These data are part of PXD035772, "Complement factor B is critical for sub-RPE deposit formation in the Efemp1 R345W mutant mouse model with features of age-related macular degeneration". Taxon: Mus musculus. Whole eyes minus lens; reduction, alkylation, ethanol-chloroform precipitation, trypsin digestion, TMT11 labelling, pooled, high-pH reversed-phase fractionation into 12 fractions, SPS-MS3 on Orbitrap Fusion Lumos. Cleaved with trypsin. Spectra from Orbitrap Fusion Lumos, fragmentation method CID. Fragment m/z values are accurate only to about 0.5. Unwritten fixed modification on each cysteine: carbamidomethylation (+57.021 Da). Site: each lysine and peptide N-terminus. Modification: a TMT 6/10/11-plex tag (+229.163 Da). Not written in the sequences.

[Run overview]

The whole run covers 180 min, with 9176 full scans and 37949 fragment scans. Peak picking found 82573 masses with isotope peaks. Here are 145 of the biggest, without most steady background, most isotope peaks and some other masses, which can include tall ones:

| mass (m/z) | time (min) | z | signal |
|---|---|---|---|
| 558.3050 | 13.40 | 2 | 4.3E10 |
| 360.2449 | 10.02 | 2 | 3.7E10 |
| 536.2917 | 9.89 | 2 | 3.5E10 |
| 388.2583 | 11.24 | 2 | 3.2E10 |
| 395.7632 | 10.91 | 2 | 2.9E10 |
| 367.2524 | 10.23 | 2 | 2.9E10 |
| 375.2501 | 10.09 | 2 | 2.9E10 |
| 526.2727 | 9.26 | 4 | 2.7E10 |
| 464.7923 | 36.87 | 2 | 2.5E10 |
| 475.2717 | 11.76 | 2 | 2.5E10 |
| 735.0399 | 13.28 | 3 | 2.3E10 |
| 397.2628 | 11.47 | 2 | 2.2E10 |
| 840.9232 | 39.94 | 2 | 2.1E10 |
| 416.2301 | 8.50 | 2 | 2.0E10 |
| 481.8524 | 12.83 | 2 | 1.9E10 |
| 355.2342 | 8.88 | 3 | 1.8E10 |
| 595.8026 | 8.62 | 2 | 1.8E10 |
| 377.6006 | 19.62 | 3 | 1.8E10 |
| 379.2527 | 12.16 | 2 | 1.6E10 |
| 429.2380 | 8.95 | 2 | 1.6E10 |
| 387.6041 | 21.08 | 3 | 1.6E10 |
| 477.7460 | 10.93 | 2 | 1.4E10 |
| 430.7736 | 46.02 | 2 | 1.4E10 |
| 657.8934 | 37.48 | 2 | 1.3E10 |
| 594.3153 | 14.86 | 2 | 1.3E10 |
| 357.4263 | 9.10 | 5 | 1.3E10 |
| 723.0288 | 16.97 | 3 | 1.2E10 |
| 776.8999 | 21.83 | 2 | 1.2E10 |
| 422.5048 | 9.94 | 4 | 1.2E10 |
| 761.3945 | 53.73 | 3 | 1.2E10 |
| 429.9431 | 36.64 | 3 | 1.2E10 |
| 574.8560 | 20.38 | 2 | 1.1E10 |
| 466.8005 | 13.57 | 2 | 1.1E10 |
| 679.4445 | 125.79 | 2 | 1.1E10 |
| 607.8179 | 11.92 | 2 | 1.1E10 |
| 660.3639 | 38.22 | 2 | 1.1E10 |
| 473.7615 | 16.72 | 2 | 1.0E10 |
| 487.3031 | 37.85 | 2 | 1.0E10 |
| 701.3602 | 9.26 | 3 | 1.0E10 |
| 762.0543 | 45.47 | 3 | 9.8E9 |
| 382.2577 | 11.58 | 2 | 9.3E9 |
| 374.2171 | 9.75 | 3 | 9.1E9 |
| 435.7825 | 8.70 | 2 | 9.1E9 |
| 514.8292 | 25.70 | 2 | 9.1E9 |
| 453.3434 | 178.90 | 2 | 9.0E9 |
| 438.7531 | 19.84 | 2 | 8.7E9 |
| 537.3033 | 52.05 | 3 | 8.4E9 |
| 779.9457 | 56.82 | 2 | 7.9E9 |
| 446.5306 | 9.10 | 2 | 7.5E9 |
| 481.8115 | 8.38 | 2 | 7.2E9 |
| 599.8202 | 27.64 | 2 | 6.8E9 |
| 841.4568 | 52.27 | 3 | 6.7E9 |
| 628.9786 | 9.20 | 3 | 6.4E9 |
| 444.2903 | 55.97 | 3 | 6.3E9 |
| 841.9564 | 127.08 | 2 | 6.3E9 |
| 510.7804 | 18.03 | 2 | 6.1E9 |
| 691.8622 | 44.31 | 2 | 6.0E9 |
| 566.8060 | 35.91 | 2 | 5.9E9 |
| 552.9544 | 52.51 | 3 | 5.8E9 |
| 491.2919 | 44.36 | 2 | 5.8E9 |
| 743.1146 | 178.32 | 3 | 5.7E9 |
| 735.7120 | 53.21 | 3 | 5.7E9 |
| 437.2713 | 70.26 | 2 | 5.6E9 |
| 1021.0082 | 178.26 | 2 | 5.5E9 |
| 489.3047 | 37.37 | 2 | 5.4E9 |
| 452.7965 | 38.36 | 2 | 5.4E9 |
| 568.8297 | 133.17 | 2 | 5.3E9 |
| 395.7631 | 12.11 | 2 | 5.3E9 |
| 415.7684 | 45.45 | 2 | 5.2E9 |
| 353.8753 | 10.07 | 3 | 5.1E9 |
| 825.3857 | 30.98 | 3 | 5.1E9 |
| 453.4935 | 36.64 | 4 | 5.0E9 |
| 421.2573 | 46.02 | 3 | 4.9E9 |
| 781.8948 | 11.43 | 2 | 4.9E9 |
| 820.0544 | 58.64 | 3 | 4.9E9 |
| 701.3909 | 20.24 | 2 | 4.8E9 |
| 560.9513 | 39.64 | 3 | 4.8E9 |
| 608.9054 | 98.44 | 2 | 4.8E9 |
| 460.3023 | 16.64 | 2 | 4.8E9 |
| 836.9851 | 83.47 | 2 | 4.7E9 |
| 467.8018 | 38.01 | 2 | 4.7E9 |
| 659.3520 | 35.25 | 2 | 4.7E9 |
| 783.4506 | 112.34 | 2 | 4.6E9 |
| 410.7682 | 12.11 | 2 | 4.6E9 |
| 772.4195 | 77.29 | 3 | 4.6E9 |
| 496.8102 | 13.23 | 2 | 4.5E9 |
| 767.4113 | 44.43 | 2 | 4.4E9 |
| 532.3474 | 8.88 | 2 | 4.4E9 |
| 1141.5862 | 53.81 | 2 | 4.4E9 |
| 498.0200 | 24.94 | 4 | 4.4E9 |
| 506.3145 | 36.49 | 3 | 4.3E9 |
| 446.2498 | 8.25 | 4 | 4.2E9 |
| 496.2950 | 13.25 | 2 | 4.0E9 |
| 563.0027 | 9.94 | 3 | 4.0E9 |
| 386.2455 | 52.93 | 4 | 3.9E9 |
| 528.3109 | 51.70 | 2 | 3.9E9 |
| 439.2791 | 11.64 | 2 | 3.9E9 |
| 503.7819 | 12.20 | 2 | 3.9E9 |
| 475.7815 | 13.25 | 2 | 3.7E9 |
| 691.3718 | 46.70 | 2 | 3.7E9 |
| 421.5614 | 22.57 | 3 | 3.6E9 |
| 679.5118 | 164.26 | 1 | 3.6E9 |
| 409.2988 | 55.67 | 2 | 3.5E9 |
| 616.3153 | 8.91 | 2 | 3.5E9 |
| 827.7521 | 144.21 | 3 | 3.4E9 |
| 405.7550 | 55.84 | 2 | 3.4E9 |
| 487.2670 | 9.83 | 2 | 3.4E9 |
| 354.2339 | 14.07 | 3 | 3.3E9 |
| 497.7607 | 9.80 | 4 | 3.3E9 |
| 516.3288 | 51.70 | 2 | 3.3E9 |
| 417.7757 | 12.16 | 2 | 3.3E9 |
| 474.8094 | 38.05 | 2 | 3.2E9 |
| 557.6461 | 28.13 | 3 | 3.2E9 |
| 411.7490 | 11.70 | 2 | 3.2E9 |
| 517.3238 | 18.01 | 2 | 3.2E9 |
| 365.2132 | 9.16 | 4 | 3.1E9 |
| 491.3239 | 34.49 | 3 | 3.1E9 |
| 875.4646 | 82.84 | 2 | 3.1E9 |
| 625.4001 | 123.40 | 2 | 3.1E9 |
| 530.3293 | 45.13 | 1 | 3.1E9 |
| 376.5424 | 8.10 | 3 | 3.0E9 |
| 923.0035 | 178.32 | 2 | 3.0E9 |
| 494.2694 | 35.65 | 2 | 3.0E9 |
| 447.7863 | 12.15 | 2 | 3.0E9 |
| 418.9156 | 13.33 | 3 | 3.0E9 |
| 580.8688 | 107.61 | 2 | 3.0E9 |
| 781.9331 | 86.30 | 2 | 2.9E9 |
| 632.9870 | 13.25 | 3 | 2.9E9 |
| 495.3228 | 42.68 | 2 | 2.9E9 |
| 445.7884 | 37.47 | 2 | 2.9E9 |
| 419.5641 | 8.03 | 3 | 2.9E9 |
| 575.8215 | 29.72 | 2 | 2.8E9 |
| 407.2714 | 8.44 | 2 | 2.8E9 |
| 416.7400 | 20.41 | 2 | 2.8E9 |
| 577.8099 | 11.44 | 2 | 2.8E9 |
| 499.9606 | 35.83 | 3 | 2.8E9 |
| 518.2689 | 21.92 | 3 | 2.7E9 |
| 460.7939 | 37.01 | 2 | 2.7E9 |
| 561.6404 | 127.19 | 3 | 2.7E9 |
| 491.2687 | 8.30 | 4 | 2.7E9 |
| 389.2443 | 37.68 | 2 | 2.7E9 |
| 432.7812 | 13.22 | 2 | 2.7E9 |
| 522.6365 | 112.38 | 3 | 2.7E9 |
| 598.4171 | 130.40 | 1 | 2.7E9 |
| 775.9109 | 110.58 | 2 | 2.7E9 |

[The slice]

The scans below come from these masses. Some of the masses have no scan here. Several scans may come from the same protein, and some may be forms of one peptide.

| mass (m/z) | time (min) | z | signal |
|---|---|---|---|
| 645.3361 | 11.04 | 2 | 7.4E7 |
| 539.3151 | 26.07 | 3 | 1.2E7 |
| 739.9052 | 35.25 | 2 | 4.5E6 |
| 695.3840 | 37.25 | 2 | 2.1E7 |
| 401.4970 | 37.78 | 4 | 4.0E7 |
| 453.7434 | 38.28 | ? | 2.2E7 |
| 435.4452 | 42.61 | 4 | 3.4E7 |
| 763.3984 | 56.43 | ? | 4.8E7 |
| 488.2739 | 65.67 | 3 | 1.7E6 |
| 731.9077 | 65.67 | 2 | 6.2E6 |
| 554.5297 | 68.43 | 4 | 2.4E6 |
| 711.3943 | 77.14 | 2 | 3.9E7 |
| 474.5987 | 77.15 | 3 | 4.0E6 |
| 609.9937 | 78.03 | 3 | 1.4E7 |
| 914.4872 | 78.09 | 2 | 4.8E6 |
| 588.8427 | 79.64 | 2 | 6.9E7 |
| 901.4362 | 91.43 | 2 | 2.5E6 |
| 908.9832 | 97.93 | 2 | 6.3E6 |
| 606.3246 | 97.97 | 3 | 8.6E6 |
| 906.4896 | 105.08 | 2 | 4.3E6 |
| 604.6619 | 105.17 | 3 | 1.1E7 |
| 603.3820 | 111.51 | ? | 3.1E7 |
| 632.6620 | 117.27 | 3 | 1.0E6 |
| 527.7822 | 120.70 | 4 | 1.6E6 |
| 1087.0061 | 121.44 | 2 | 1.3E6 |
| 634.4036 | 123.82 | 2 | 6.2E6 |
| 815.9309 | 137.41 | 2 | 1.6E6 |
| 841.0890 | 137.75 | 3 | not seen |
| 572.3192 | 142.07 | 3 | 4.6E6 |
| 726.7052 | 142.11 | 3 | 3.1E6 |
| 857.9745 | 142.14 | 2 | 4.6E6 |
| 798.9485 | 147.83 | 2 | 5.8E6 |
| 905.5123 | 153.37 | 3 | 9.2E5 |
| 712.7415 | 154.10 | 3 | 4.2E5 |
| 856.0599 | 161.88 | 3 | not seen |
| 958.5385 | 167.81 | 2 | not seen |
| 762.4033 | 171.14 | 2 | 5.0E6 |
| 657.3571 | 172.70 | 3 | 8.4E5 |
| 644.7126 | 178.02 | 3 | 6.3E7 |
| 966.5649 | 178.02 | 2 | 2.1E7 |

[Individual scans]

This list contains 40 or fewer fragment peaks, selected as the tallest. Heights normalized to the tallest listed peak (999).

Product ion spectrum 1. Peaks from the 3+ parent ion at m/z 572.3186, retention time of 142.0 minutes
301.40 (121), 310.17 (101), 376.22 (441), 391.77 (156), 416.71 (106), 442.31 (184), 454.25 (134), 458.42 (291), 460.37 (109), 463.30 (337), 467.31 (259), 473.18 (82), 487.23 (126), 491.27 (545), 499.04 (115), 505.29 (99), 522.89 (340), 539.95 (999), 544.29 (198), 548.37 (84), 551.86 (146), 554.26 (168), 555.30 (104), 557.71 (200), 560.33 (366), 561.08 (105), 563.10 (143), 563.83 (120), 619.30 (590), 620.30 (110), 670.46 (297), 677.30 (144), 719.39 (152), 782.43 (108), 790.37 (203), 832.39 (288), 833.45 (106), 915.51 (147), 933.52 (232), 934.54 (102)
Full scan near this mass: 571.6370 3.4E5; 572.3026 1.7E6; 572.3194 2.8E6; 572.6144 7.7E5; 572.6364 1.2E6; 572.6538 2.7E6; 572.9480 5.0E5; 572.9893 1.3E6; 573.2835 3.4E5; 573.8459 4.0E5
Identified fragments: 376.22 [y1], 491.27 [y2], 619.30 [y3], 310.17 [y3^2], 782.43 [y4], 391.77 [y4^2], 442.31 [y5^2], 499.04 [y6^2], 473.18 [b2], 719.39 [b4], 832.39 [b5], 416.71 [b5^2], 933.52 [b6], 467.31 [b6^2], 554.26 [b3-18], 915.51 [b6-18], 458.42 [b6-18^2], 539.95 [b7-18^2], 544.29 [a3], 620.30 [y3 M+1], 833.45 [b5 M+1], 934.54 [b6 M+1]
Call: ENVFLTYQDK (99%)

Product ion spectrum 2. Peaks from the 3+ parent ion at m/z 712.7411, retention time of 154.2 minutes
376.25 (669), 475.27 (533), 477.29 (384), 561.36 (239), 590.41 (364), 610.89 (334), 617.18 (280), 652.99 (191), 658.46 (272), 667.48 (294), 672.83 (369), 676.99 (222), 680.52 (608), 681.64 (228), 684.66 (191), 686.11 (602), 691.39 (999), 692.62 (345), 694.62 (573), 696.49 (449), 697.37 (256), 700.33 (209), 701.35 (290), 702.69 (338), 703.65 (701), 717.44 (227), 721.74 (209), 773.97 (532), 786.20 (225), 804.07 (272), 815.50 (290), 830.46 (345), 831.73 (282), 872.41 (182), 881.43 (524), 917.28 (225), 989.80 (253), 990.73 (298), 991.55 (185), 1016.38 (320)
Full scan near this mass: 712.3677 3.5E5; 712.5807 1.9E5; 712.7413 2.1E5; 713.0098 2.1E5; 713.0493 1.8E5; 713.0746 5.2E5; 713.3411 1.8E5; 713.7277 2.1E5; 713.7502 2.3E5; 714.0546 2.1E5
Identified fragments: 376.25 [y1], 477.29 [y2], 590.41 [y3], 703.65 [y4], 617.18 [b9^2], 652.99 [b10^2], 717.44 [b11^2], 773.97 [b12^2], 830.46 [b13^2], 881.43 [b14^2], 815.50 [y5-17]
Call: VDRFNGVSEAELLTK (80%)

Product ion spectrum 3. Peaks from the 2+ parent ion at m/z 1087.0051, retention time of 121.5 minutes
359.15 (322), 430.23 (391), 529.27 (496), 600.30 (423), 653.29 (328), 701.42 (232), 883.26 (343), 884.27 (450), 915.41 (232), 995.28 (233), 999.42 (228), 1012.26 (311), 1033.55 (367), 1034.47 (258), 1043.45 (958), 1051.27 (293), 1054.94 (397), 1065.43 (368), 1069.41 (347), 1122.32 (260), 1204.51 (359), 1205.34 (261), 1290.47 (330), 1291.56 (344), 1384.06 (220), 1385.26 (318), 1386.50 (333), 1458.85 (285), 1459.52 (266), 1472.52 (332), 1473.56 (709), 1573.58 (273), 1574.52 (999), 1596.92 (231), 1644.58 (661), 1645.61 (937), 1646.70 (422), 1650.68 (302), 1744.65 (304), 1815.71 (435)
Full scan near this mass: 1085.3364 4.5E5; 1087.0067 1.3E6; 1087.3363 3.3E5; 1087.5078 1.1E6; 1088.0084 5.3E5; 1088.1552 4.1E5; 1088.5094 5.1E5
Identified fragments: 653.29 [y4], 883.26 [y6], 1012.26 [y7], 1385.26 [y10], 1472.52 [y11], 1573.58 [y12], 1644.58 [y13], 359.15 [b1], 430.23 [b2], 529.27 [b3], 600.30 [b4], 701.42 [b5], 1033.55 [b8], 1290.47 [b10], 995.28 [y7-17], 1122.32 [y8-18], 884.27 [b7-18], 1034.47 [b8 M+1]
Call: EAVATSNMQETEEWYR (99%)

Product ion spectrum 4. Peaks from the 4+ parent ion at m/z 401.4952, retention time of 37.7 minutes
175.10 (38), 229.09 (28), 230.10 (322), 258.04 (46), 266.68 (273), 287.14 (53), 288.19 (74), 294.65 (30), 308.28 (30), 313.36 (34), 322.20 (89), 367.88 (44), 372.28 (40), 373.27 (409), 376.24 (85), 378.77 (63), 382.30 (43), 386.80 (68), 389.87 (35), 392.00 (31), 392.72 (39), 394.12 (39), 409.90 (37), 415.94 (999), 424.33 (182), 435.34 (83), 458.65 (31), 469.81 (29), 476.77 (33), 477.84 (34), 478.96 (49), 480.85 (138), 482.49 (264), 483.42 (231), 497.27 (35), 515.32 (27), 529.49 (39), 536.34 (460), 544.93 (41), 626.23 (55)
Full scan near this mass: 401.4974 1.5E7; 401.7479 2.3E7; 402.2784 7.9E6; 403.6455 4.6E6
Identified fragments: 376.24 [y1], 266.68 [y2^2], 424.33 [y5^2], 480.85 [y6^2], 322.20 [b4^2], 378.77 [b5^2], 435.34 [b6^2], 478.96 [b7^2], 536.34 [b8^2]
Call: RAGEILSDRK (90%)

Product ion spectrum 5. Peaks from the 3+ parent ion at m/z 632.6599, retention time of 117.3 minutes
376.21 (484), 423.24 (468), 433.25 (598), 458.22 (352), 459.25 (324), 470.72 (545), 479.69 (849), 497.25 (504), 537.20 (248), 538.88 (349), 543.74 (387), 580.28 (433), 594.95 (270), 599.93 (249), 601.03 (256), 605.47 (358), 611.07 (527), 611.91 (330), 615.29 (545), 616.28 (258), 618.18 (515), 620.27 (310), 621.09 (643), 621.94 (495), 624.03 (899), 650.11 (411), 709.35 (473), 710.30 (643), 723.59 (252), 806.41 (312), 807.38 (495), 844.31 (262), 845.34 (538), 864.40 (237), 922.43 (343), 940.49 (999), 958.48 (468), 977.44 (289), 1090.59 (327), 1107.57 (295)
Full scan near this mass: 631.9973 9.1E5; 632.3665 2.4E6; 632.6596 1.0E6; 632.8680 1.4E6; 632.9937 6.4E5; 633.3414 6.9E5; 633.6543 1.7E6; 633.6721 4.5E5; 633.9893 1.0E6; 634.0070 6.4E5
Identified fragments: 376.21 [y1], 433.25 [y2], 580.28 [y3], 709.35 [y4], 458.22 [b2], 844.31 [b5], 479.69 [b6^2], 543.74 [b7^2], 723.59 [b10-18^2]
Call: DLEEQIETEM(ox)GK (99%)

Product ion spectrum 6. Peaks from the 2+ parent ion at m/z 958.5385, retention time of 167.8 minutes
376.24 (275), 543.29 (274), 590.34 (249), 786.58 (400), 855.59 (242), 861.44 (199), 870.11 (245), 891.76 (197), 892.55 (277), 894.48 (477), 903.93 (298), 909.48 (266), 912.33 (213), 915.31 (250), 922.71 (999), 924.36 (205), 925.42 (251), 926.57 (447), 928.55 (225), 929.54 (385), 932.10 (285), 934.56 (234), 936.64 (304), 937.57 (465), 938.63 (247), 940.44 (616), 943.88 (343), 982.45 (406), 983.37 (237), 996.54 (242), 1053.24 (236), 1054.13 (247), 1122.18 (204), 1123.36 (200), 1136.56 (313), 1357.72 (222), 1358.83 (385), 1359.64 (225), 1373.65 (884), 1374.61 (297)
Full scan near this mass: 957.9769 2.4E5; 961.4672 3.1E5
Identified fragments: 1373.65 [y12], 543.29 [b3], 1374.61 [y12 M+1]
Call: LVTPGYVPTEQDVLR (60%)

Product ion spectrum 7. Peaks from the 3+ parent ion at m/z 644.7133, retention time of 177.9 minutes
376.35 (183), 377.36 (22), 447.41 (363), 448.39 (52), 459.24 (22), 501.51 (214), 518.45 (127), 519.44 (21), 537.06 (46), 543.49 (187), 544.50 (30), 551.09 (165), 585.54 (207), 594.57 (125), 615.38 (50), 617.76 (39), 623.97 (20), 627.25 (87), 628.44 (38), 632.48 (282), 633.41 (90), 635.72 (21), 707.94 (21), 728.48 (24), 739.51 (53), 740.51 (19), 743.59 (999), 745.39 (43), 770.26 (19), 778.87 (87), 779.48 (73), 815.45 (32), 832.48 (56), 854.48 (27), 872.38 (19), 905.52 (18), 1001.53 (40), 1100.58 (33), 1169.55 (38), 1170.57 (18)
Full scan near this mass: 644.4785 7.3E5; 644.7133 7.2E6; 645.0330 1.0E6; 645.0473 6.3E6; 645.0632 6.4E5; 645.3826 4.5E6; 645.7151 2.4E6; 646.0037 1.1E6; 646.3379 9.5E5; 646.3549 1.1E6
Identified fragments: 376.35 [y1], 447.41 [y2], 518.45 [y3], 632.48 [y4], 745.39 [y5], 832.48 [y6], 543.49 [b3], 739.51 [b5], 854.48 [b6], 1001.53 [b7], 501.51 [b7^2], 1100.58 [b8], 551.09 [b8^2], 594.57 [b9^2], 707.94 [b11^2], 743.59 [b12^2], 778.87 [b13^2], 615.38 [y4-17], 728.48 [y5-17], 815.45 [y6-17], 585.54 [b9-18^2], 377.36 [y1 M+1], 448.39 [y2 M+1], 519.44 [y3 M+1], 544.50 [b3 M+1], 633.41 [y4 M+1], 740.51 [b5 M+1]
Call: ISIPVDM(ox)VSINAAK (99%)

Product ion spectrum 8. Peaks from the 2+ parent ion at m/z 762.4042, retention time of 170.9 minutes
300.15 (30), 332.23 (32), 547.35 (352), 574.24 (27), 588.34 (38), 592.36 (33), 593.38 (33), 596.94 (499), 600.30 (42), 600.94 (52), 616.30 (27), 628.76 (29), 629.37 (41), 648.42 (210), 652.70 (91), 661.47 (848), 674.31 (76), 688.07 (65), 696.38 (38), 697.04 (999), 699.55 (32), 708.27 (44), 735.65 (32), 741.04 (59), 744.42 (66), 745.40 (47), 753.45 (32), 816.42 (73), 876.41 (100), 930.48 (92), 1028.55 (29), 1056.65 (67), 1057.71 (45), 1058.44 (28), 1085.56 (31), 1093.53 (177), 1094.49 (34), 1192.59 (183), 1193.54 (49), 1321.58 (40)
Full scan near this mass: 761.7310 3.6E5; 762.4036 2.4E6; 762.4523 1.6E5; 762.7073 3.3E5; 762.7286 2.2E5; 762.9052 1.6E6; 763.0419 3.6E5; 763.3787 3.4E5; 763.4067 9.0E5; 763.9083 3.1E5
Identified fragments: 332.23 [y3], 708.27 [y6], 876.41 [y8], 648.42 [b4], 745.40 [b5], 816.42 [b6], 930.48 [b7], 1093.53 [b8], 1192.59 [b9], 1321.58 [b10], 753.45 [prec-18^2], 1094.49 [b8 M+1]
Call: TGM(ox)LPANYVEAI (99%)

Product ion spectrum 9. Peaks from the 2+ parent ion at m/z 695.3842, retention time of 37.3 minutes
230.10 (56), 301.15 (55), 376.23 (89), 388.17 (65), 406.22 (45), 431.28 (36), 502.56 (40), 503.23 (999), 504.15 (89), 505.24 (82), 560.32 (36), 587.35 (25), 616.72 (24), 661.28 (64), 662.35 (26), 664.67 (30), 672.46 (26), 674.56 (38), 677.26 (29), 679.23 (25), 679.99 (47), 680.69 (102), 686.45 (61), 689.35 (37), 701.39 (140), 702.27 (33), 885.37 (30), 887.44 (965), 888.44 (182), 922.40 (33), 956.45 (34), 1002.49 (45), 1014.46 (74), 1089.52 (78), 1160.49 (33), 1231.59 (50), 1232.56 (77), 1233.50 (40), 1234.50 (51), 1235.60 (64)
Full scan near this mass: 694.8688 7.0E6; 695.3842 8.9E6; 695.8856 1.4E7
Identified fragments: 376.23 [y1], 505.24 [y2], 701.39 [y4], 887.44 [y6], 1002.49 [y7], 1089.52 [y8], 301.15 [b1], 388.17 [b2], 503.23 [b3], 560.32 [b4], 689.35 [b5], 885.37 [b7], 1014.46 [b8], 587.35 [y3-17], 661.28 [a5], 686.45 [prec-18^2], 504.15 [b3 M+1], 702.27 [y4 M+1], 888.44 [y6 M+1]
Call: ASN(deam)GEPVEK (98%)

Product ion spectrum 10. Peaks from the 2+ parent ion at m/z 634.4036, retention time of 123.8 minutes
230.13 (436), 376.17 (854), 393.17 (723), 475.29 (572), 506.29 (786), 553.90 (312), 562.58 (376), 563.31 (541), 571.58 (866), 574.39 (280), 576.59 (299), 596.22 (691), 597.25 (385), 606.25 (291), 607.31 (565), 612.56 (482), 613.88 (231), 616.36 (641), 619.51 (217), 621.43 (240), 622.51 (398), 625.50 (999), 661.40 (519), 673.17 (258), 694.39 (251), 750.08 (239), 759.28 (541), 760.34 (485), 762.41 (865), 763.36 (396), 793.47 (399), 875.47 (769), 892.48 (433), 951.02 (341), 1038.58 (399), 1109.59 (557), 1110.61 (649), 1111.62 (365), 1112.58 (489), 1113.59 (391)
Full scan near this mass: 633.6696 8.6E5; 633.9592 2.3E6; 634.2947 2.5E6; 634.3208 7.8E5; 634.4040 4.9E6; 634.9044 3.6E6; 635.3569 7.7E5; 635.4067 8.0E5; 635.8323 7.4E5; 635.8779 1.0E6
Identified fragments: 376.17 [y1], 475.29 [y2], 574.39 [y3], 661.40 [y4], 762.41 [y5], 875.47 [y6], 393.17 [b1], 506.29 [b2], 607.31 [b3], 694.39 [b4], 793.47 [b5], 892.48 [b6], 625.50 [prec-18^2], 763.36 [y5 M+1]
Call: YLTSVVK (99%)

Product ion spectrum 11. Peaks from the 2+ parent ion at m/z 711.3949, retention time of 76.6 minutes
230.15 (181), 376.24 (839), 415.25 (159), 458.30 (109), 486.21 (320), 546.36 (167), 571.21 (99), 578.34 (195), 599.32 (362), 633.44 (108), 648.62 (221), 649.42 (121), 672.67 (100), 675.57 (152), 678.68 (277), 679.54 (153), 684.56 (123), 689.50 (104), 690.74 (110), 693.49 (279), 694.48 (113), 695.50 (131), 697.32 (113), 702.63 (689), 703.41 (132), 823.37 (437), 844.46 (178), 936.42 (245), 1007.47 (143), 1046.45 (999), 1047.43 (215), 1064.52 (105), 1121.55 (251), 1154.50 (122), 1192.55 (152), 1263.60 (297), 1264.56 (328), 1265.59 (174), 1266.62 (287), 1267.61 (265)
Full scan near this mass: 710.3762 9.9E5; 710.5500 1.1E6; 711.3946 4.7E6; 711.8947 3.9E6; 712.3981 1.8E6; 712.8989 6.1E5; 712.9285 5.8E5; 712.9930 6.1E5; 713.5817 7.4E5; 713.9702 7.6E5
Identified fragments: 376.24 [y1], 578.34 [y3], 823.37 [y5], 936.42 [y6], 1007.47 [y7], 1121.55 [y8], 415.25 [b2], 486.21 [b3], 599.32 [b4], 844.46 [b6], 1046.45 [b8], 458.30 [a3], 702.63 [prec-18^2], 1047.43 [b8 M+1]
Call: ANAINMSDK (99%)

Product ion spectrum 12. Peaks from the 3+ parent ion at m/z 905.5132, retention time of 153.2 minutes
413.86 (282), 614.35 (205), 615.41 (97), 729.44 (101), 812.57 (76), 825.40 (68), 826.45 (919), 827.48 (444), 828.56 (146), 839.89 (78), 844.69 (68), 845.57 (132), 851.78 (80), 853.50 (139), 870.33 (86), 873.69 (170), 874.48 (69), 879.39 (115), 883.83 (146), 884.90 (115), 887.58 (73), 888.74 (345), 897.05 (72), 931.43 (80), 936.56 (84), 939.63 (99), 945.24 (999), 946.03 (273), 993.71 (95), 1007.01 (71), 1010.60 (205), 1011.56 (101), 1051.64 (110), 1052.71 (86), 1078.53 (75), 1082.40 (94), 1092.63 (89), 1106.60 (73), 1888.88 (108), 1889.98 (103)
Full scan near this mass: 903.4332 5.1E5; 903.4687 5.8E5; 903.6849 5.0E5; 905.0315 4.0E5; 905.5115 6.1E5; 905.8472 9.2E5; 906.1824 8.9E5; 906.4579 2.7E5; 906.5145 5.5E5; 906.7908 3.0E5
Identified fragments: 729.44 [y4], 939.63 [y6], 614.35 [b3], 1010.60 [b7], 888.74 [b14^2], 1106.60 [b18^2], 844.69 [y13-17^2], 413.86 [b5^2 or y5^2], 826.45 [y5 or b5], 879.39 [b6-18 or b14-18^2], 945.24 [y15^2 or b15^2], 993.71 [b16^2 or y16-18^2], 1888.88 [b15 or y15], 615.41 [b3 M+1], 1011.56 [b7 M+1]
Call: RLDPDAIPSPQLNELPPQQK (90%)

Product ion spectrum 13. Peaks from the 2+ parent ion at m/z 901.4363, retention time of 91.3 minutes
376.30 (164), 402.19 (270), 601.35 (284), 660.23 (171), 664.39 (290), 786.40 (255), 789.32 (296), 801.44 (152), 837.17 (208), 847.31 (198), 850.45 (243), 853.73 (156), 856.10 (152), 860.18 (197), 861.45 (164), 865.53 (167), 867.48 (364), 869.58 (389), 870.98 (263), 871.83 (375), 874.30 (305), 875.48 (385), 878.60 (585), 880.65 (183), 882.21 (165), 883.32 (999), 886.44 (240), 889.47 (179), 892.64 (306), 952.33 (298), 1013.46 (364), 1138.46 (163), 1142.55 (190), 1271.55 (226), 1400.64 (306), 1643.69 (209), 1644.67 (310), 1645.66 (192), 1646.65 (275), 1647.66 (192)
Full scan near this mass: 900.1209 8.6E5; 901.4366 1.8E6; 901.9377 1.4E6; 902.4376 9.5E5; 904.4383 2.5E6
Identified fragments: 376.30 [y1], 664.39 [y4], 850.45 [y5], 1013.46 [y6], 1142.55 [y7], 1271.55 [y8], 1400.64 [y9], 402.19 [b2], 660.23 [b4], 789.32 [b5], 952.33 [b6], 1138.46 [b7], 892.64 [prec-18^2]
Call: GDEEEYWNSSK (99%)

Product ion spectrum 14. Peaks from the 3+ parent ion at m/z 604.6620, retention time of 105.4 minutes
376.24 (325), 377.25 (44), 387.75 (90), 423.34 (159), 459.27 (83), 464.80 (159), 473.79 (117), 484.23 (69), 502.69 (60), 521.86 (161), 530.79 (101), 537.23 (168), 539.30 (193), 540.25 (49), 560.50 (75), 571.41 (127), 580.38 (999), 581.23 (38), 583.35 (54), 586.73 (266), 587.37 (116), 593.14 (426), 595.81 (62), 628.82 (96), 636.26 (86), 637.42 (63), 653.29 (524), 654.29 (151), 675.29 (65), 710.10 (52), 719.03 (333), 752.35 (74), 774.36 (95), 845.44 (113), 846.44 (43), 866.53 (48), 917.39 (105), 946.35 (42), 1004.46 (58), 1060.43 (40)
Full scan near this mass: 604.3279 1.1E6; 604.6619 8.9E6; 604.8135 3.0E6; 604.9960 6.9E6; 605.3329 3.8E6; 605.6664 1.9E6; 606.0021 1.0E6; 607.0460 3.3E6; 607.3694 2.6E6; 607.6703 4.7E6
Identified fragments: 376.24 [y1], 539.30 [y2], 653.29 [y3], 752.35 [y4], 866.53 [y5], 484.23 [y6^2], 675.29 [b4], 774.36 [b5], 387.75 [b5^2], 845.44 [b6], 423.34 [b6^2], 946.35 [b7], 473.79 [b7^2], 1060.43 [b8], 530.79 [b8^2], 580.38 [b9^2], 719.03 [b11^2], 636.26 [y3-17], 464.80 [b7-18^2], 521.86 [b8-18^2], 571.41 [b9-18^2], 628.82 [b10-18^2 or b10-17^2], 377.25 [y1 M+1], 540.25 [y2 M+1], 654.29 [y3 M+1], 846.44 [b6 M+1]
Call: MAQDVATNVNYK (99%)

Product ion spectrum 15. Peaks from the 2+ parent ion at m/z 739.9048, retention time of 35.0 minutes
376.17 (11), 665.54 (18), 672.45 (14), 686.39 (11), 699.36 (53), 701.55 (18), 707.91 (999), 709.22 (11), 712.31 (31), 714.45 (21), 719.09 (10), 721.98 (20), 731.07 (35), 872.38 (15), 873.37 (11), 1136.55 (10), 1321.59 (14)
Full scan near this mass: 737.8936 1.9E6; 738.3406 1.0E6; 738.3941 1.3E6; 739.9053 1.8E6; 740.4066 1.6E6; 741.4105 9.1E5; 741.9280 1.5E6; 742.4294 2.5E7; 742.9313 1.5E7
Identified fragments: 376.17 [y1], 714.45 [b4], 731.07 [prec-18^2]
Call: LNQEM(ox)QNK (90%)

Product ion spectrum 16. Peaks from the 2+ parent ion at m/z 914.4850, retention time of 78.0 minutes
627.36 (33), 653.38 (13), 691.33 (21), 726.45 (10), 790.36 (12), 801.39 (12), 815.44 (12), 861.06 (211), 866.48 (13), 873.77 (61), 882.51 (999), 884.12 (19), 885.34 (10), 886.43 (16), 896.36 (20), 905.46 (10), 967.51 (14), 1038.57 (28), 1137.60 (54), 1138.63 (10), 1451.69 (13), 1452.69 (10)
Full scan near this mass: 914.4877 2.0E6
Relative to scan 14, the neutral mass is about 15.99 Da heavier. Recurring here: that scan's y3 and y5. Shifted by that mass: scan 14's b4 to 691.33, b5 to 790.36.
Identified fragments: 653.38 [y3], 866.48 [y5], 1038.57 [y7], 1137.60 [y8], 691.33 [b4], 790.36 [b5], 1138.63 [y8 M+1]
Call: M(ox)AQDVATNVNYK (99%)

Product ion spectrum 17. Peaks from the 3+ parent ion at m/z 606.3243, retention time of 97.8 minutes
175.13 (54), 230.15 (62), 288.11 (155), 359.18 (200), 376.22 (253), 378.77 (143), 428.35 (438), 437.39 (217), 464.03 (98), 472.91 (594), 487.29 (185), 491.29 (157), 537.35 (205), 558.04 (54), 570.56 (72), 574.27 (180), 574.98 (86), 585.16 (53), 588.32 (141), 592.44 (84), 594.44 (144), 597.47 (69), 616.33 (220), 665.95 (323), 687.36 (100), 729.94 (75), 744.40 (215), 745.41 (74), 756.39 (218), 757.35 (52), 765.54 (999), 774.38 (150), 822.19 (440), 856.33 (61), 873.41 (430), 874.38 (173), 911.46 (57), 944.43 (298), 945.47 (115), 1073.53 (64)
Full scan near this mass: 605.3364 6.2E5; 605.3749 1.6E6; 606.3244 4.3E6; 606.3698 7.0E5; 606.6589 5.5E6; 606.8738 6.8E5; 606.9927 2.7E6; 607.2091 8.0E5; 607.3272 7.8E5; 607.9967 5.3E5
Identified fragments: 175.13 [y1], 288.11 [y2], 359.18 [y3], 487.29 [y4], 616.33 [y5], 744.40 [y6], 437.39 [y7^2], 574.27 [b3], 687.36 [b4], 774.38 [b5], 1073.53 [b8], 537.35 [b8^2], 665.95 [b10^2], 729.94 [b11^2], 765.54 [b12^2], 822.19 [b13^2], 592.44 [b9-18^2], 472.91 [b7^2 or y8^2], 756.39 [b5-18 or b12-18^2], 873.41 [y7 or b6], 944.43 [y8 or b7], 745.41 [y6 M+1]
Call: QSELSVAEQEQALR (99%)

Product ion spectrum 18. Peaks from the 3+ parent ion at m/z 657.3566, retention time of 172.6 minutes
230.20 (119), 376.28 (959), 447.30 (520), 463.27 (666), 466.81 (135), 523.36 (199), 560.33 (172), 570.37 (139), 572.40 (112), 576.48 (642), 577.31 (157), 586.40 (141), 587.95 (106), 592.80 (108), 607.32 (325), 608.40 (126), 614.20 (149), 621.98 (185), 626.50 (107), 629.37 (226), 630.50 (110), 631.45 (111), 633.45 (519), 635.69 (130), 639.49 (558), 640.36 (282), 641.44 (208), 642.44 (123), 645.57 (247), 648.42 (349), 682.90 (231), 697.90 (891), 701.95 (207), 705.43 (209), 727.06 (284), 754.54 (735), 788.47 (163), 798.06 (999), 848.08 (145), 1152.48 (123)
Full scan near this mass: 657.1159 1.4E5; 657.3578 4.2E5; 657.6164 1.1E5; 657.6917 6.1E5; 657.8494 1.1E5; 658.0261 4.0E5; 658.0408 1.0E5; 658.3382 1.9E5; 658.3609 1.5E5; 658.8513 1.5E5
Identified fragments: 376.28 [y1], 463.27 [y2], 576.48 [y3], 705.43 [y4], 607.32 [b3], 1152.48 [b8], 633.45 [b9^2], 697.90 [b10^2], 754.54 [b11^2], 798.06 [b12^2], 577.31 [y3 M+1], 608.40 [b3 M+1]
Call: TYLP(ox)DAMDLELSK (75%); or TYLPDAM(ox)DLELSK (25%)

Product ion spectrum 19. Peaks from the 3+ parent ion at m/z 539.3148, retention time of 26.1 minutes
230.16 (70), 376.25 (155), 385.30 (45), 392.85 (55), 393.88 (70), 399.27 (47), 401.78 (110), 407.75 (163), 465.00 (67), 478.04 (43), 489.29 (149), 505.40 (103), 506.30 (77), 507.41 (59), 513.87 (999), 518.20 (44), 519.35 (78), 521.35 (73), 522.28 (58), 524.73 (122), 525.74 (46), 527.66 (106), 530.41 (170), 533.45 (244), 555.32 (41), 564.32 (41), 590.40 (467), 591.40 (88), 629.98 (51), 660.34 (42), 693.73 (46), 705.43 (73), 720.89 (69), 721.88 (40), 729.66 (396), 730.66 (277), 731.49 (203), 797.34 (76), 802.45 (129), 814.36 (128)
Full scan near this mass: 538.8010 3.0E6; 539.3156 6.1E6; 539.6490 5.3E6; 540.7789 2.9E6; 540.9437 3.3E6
Identified fragments: 376.25 [y1], 489.29 [y2], 590.40 [y3], 705.43 [y4], 802.45 [y5], 401.78 [y5^2], 814.36 [b4], 407.75 [b4^2], 513.87 [b6^2], 564.32 [b7^2], 660.34 [b3-17], 521.35 [a2], 533.45 [prec-18^3], 591.40 [y3 M+1]
Call: YRQHPDTLK (50%); or YRQHPDTIK (50%)

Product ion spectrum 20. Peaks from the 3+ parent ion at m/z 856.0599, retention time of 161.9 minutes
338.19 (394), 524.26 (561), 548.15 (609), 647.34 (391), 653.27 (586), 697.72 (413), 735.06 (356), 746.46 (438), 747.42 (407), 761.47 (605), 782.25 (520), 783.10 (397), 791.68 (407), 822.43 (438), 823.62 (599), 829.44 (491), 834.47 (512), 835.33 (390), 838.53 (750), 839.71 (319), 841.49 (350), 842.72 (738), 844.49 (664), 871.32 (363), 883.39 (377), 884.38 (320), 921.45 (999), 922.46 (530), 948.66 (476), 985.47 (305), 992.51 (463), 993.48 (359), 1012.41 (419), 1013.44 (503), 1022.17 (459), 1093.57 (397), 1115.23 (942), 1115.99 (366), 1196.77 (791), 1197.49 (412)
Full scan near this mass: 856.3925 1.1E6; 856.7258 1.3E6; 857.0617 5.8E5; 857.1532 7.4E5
Relative to scan 3, this peptide measures about 393.16 Da heavier. The peaks in common include that scan's y4, y6 and y7.
Identified fragments: 338.19 [y2], 524.26 [y3], 653.27 [y4], 782.25 [y5], 883.39 [y6], 1012.41 [y7], 823.62 [y13^2], 822.43 [b5], 921.45 [b6], 992.51 [b7], 1093.57 [b8], 1022.17 [b16^2], 1115.23 [b17^2], 1196.77 [b18^2], 922.46 [b6 M+1], 993.48 [b7 M+1]
Call: TQYEAVATSN(deam)MQETEEWYR (50%); or TQYEAVATSNMQ(deam)ETEEWYR (30%)

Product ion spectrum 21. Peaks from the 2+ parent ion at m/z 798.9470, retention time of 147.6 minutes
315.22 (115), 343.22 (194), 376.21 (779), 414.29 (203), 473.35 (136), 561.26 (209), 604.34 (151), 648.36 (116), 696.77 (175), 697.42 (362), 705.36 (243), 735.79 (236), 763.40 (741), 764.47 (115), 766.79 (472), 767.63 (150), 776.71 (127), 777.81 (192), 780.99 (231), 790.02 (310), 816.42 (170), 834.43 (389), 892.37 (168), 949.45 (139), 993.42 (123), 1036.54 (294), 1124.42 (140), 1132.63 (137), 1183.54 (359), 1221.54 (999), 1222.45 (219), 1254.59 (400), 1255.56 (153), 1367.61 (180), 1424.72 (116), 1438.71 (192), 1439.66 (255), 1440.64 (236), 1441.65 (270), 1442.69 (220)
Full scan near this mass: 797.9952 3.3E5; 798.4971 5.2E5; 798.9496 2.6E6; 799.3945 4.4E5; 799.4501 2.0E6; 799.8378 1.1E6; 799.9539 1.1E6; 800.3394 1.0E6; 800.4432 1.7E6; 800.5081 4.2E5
Identified fragments: 376.21 [y1], 604.34 [y3], 705.36 [y4], 834.43 [y5], 949.45 [y6], 1036.54 [y7], 1183.54 [y8], 1254.59 [y9], 343.22 [b1], 414.29 [b2], 561.26 [b3], 648.36 [b4], 763.40 [b5], 892.37 [b6], 993.42 [b7], 1221.54 [b9], 816.42 [y5-18], 315.22 [a1], 790.02 [prec-18^2], 764.47 [b5 M+1], 1222.45 [b9 M+1], 1255.56 [y9 M+1]
Call: LAFSDETLDK (99%)

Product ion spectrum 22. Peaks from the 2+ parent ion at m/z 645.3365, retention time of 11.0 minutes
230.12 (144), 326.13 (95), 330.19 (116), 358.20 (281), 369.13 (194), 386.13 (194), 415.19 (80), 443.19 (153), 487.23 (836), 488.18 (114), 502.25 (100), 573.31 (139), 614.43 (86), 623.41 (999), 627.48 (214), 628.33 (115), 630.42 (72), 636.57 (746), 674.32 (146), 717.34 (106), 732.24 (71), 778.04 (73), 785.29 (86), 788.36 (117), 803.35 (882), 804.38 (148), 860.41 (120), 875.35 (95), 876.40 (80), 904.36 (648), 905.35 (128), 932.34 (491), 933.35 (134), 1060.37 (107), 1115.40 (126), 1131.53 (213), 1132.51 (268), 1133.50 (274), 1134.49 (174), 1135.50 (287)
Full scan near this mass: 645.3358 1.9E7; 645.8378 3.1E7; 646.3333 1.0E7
Identified fragments: 386.13 [y4], 487.23 [y5], 717.34 [y7], 788.36 [y8], 875.35 [y9], 932.34 [y10], 358.20 [b1], 415.19 [b2], 502.25 [b3], 573.31 [b4], 674.32 [b5], 803.35 [b6], 904.36 [b7], 1115.40 [b10], 369.13 [y4-17], 785.29 [b6-18], 330.19 [a1], 636.57 [prec-18^2], 488.18 [y5 M+1], 804.38 [b6 M+1], 905.35 [b7 M+1], 933.35 [y10 M+1]
Call: QGSATETPGGR (99%)

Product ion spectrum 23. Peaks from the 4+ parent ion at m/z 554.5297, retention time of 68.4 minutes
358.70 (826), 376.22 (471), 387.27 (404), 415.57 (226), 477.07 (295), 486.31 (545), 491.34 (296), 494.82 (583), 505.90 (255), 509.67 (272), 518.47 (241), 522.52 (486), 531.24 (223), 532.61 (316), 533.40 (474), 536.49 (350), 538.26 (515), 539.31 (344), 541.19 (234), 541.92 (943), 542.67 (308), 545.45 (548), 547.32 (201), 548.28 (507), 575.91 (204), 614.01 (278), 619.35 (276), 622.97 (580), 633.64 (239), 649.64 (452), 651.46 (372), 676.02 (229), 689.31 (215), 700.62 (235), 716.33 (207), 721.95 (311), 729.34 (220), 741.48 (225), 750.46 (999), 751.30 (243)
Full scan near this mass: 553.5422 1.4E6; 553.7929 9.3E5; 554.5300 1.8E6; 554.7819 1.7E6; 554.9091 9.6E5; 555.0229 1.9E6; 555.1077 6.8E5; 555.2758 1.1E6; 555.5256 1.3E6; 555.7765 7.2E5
Identified fragments: no assignments
Call: none found

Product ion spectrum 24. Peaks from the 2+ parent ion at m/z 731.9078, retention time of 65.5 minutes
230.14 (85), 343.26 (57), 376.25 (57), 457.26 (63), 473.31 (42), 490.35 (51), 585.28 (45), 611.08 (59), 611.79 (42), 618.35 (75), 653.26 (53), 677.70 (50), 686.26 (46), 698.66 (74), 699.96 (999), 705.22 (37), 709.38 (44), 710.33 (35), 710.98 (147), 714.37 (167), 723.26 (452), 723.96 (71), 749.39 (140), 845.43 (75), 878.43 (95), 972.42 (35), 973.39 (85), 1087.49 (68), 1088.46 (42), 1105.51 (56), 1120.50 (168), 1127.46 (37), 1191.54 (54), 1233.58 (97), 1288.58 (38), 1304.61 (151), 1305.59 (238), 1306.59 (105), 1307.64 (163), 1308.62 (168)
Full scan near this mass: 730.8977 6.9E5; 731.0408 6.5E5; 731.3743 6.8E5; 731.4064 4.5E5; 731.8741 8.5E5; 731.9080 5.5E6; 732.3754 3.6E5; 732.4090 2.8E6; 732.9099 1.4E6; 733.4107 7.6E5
Identified fragments: 376.25 [y1], 490.35 [y2], 618.35 [y3], 749.39 [y4], 878.43 [y5], 1120.50 [y7], 343.26 [b1], 457.26 [b2], 585.28 [b3], 714.37 [b4], 845.43 [b5], 973.39 [b6], 1087.49 [b7], 473.31 [y2-17], 723.26 [prec-18^2], 1088.46 [b7 M+1]
Call: LNQEMQNK (99%)

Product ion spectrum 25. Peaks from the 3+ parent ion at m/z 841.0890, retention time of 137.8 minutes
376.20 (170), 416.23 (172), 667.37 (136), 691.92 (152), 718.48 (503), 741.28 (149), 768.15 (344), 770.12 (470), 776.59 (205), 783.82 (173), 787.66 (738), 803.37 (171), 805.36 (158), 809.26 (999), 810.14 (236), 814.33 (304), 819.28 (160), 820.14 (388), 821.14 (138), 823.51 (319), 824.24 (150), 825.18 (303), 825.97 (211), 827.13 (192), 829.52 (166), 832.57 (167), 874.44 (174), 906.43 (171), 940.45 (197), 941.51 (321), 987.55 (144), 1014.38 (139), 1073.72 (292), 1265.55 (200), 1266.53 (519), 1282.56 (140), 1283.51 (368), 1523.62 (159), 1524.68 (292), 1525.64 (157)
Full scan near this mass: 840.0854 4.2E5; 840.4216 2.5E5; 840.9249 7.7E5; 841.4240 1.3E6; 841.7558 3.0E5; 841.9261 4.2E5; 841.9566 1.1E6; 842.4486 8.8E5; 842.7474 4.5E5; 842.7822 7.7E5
Identified fragments: 376.20 [y1], 803.37 [y5], 874.44 [y6], 987.55 [y7], 825.18 [b5], 940.45 [b6], 718.48 [b10^2], 768.15 [b11^2], 824.24 [b12^2], 1073.72 [b17^2]
Call: YSTLMDSM(ox)NM(ox)VLAQNNAK (75%); or YSTLM(ox)DSMNM(ox)VLAQNNAK (5%); or YSTLM(ox)DSM(ox)NMVLAQNNAK (5%)

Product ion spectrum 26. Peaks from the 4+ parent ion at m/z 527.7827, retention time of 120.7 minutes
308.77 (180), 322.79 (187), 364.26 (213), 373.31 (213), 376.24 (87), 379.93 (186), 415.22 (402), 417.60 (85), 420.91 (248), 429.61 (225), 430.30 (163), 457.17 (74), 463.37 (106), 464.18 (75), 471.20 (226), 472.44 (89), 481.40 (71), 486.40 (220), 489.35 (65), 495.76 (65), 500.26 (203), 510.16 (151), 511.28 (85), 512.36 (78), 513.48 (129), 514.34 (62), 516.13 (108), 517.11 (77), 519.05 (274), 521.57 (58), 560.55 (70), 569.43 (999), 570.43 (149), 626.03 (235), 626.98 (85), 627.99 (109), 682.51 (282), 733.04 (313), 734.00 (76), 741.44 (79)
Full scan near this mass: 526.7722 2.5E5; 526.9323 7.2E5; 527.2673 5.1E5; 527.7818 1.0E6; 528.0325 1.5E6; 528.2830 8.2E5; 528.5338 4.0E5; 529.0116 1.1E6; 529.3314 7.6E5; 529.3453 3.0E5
Identified fragments: 569.43 [y10^2], 626.03 [y11^2], 682.51 [y12^2], 733.04 [y13^2], 481.40 [b2], 322.79 [b3^2], 373.31 [b4^2], 486.40 [b6^2], 627.99 [b9^2], 510.16 [y4-18], 463.37 [y8^2 or b2-18]
Call: HNYTLLPDALNVEHSR (99%)

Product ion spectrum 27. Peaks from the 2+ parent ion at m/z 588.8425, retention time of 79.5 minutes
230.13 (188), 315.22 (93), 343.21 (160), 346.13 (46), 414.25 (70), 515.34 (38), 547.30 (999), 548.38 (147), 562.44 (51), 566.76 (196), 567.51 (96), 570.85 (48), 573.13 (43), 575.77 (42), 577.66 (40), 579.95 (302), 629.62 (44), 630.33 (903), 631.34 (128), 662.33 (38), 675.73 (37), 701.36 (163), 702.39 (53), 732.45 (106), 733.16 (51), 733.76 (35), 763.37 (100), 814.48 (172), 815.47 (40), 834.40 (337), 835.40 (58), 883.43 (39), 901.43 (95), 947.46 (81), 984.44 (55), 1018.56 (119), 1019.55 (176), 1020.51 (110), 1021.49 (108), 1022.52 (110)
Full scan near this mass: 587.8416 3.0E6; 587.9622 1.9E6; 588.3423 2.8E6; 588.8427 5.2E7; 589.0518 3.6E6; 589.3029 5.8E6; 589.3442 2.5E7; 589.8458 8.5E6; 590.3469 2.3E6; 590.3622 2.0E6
Identified fragments: 547.30 [y5], 662.33 [y6], 763.37 [y7], 834.40 [y8], 343.21 [b1], 414.25 [b2], 515.34 [b3], 630.33 [b4], 701.36 [b5], 814.48 [b6], 901.43 [b7], 346.13 [y3-17], 883.43 [b7-18], 984.44 [b8-18], 315.22 [a1], 579.95 [prec-18^2], 548.38 [y5 M+1], 631.34 [b4 M+1], 702.39 [b5 M+1], 815.47 [b6 M+1], 835.40 [y8 M+1]
Call: IATDALSTR (99%)

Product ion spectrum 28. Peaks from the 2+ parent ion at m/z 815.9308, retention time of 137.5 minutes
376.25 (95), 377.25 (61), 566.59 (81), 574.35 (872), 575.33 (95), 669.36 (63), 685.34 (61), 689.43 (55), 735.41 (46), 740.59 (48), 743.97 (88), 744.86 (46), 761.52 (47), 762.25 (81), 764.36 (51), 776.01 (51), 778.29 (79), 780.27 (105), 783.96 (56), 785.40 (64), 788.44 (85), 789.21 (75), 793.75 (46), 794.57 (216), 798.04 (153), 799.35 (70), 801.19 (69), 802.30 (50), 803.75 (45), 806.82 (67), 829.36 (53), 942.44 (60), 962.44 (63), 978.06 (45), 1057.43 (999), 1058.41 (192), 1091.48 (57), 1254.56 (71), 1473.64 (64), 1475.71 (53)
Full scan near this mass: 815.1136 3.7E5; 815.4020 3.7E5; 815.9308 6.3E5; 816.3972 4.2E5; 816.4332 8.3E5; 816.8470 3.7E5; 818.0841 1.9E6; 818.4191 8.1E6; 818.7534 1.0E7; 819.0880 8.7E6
Identified fragments: 376.25 [y1], 574.35 [y3], 689.43 [y4], 962.44 [y6], 1091.48 [y7], 1254.56 [y8], 377.25 [b1], 669.36 [b3], 829.36 [b4], 942.44 [b5], 1057.43 [b6], 785.40 [y5-17], 806.82 [prec-18^2], 575.33 [y3 M+1], 1058.41 [b6 M+1]
Call: FYECIDPTK (99%)

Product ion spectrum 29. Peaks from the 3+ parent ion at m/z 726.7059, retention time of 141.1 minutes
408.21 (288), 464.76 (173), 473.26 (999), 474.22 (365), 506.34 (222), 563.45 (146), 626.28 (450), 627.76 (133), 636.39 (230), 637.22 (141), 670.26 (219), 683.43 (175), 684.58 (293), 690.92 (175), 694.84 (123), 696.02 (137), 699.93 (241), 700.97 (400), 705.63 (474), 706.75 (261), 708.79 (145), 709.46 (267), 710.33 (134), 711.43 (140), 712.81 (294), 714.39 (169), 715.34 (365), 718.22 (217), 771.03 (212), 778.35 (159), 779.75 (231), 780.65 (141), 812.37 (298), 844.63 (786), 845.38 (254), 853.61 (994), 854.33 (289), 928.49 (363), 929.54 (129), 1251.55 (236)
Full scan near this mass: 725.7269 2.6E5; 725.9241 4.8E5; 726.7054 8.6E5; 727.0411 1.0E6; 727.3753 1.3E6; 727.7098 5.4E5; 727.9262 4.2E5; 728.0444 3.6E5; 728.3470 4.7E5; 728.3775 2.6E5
Identified fragments: 473.26 [y2], 778.35 [y5], 626.28 [y9^2], 683.43 [y10^2], 928.49 [b6], 464.76 [b6^2], 636.39 [b9^2], 700.97 [b10^2], 779.75 [b12^2], 853.61 [b13^2], 506.34 [b7-18^2], 771.03 [b12-18^2], 714.39 [a4], 929.54 [b6 M+1]
Call: LMHMADTIEEGTM(ox)PK (98%)

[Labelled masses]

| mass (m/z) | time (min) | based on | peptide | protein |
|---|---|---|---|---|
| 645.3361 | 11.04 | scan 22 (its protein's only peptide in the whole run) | QGSATETPGGR | Lbhd1 (rests on one peptide) |
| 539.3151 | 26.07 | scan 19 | YRQHPDTLK (I or L uncertain) | Neb |
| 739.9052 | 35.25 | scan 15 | LNQEM(ox)QNK | Bbs7 |
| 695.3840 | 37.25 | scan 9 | ASN(deam)GEPVEK | Mien1 |
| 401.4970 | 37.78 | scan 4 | RAGEILSDRK | Neb |
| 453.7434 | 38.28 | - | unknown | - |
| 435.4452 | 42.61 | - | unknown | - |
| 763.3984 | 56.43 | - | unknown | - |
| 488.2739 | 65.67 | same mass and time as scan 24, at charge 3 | LNQEMQNK | Bbs7 |
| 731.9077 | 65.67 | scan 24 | LNQEMQNK | Bbs7 |
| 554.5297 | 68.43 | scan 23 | unknown | - |
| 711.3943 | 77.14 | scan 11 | ANAINMSDK | Neb |
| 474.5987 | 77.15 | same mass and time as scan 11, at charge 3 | ANAINMSDK | Neb |
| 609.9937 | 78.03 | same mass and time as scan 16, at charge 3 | M(ox)AQDVATNVNYK | Neb |
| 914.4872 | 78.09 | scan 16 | M(ox)AQDVATNVNYK | Neb |
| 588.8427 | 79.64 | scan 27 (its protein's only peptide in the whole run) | IATDALSTR | Cpa3 (rests on one peptide) |
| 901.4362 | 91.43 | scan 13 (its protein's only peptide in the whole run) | GDEEEYWNSSK | Vipas39 (rests on one peptide) |
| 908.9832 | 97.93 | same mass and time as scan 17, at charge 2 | QSELSVAEQEQALR | Ccdc22 |
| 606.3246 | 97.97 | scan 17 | QSELSVAEQEQALR | Ccdc22 |
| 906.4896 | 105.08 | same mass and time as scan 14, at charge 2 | MAQDVATNVNYK | Neb |
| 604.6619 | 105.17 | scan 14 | MAQDVATNVNYK | Neb |
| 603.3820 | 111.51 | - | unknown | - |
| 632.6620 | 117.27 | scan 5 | DLEEQIETEM(ox)GK | Ccdc22 |
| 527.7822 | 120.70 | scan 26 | HNYTLLPDALNVEHSR | Neb |
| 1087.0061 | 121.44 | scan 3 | EAVATSNMQETEEWYR | Gfap |
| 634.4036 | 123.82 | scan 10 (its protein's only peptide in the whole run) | YLTSVVK | Cyba (rests on one peptide) |
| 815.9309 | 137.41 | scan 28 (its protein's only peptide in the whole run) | FYECIDPTK | Scn7a (rests on one peptide) |
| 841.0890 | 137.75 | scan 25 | YSTLMDSM(ox)NM(ox)VLAQNNAK (site uncertain) | Neb |
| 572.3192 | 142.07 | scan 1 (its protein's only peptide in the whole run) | ENVFLTYQDK | Vsig8 (rests on one peptide) |
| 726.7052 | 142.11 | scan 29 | LMHMADTIEEGTM(ox)PK | Gnat1 |
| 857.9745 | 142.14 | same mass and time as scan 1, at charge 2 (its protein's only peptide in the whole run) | ENVFLTYQDK | Vsig8 (rests on one peptide) |
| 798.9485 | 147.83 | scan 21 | LAFSDETLDK | Spon1 |
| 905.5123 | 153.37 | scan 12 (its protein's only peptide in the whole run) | RLDPDAIPSPQLNELPPQQK | Sec24c (rests on one peptide) |
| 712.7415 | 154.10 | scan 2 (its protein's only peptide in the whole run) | VDRFNGVSEAELLTK (uncertain) | Tdg, if the peptide is right (rests on one peptide) |
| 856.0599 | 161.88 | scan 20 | TQYEAVATSN(deam)MQETEEWYR (uncertain) | Gfap, if the peptide is right |
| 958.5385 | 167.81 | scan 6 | LVTPGYVPTEQDVLR (uncertain) | Gnat1, if the peptide is right |
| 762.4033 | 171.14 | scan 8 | TGM(ox)LPANYVEAI | Neb |
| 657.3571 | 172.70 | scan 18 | TYLP(ox)DAMDLELSK (site uncertain) | Neb |
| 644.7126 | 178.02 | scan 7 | ISIPVDM(ox)VSINAAK | Neb |
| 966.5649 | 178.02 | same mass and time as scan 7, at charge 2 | ISIPVDM(ox)VSINAAK | Neb |

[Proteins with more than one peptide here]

- Scans 4, 7, 8, 11, 14, 16, 18, 19, 25 and 26: 9 peptides of Nebulin (Neb, A0A571BF58). These scans cover residues 979-987, 1164-1176, 1390-1401, 1649-1664, 1964-1981, 2013-2021, 3890-3899, 4539-4552 and 7512-7523 of its 7523 residues.
- Scans 5 and 17: 2 peptides of Coiled-coil domain-containing protein 22 (Ccdc22, Q9JIG7). These scans cover residues 371-384 and 586-597 of its 627 residues.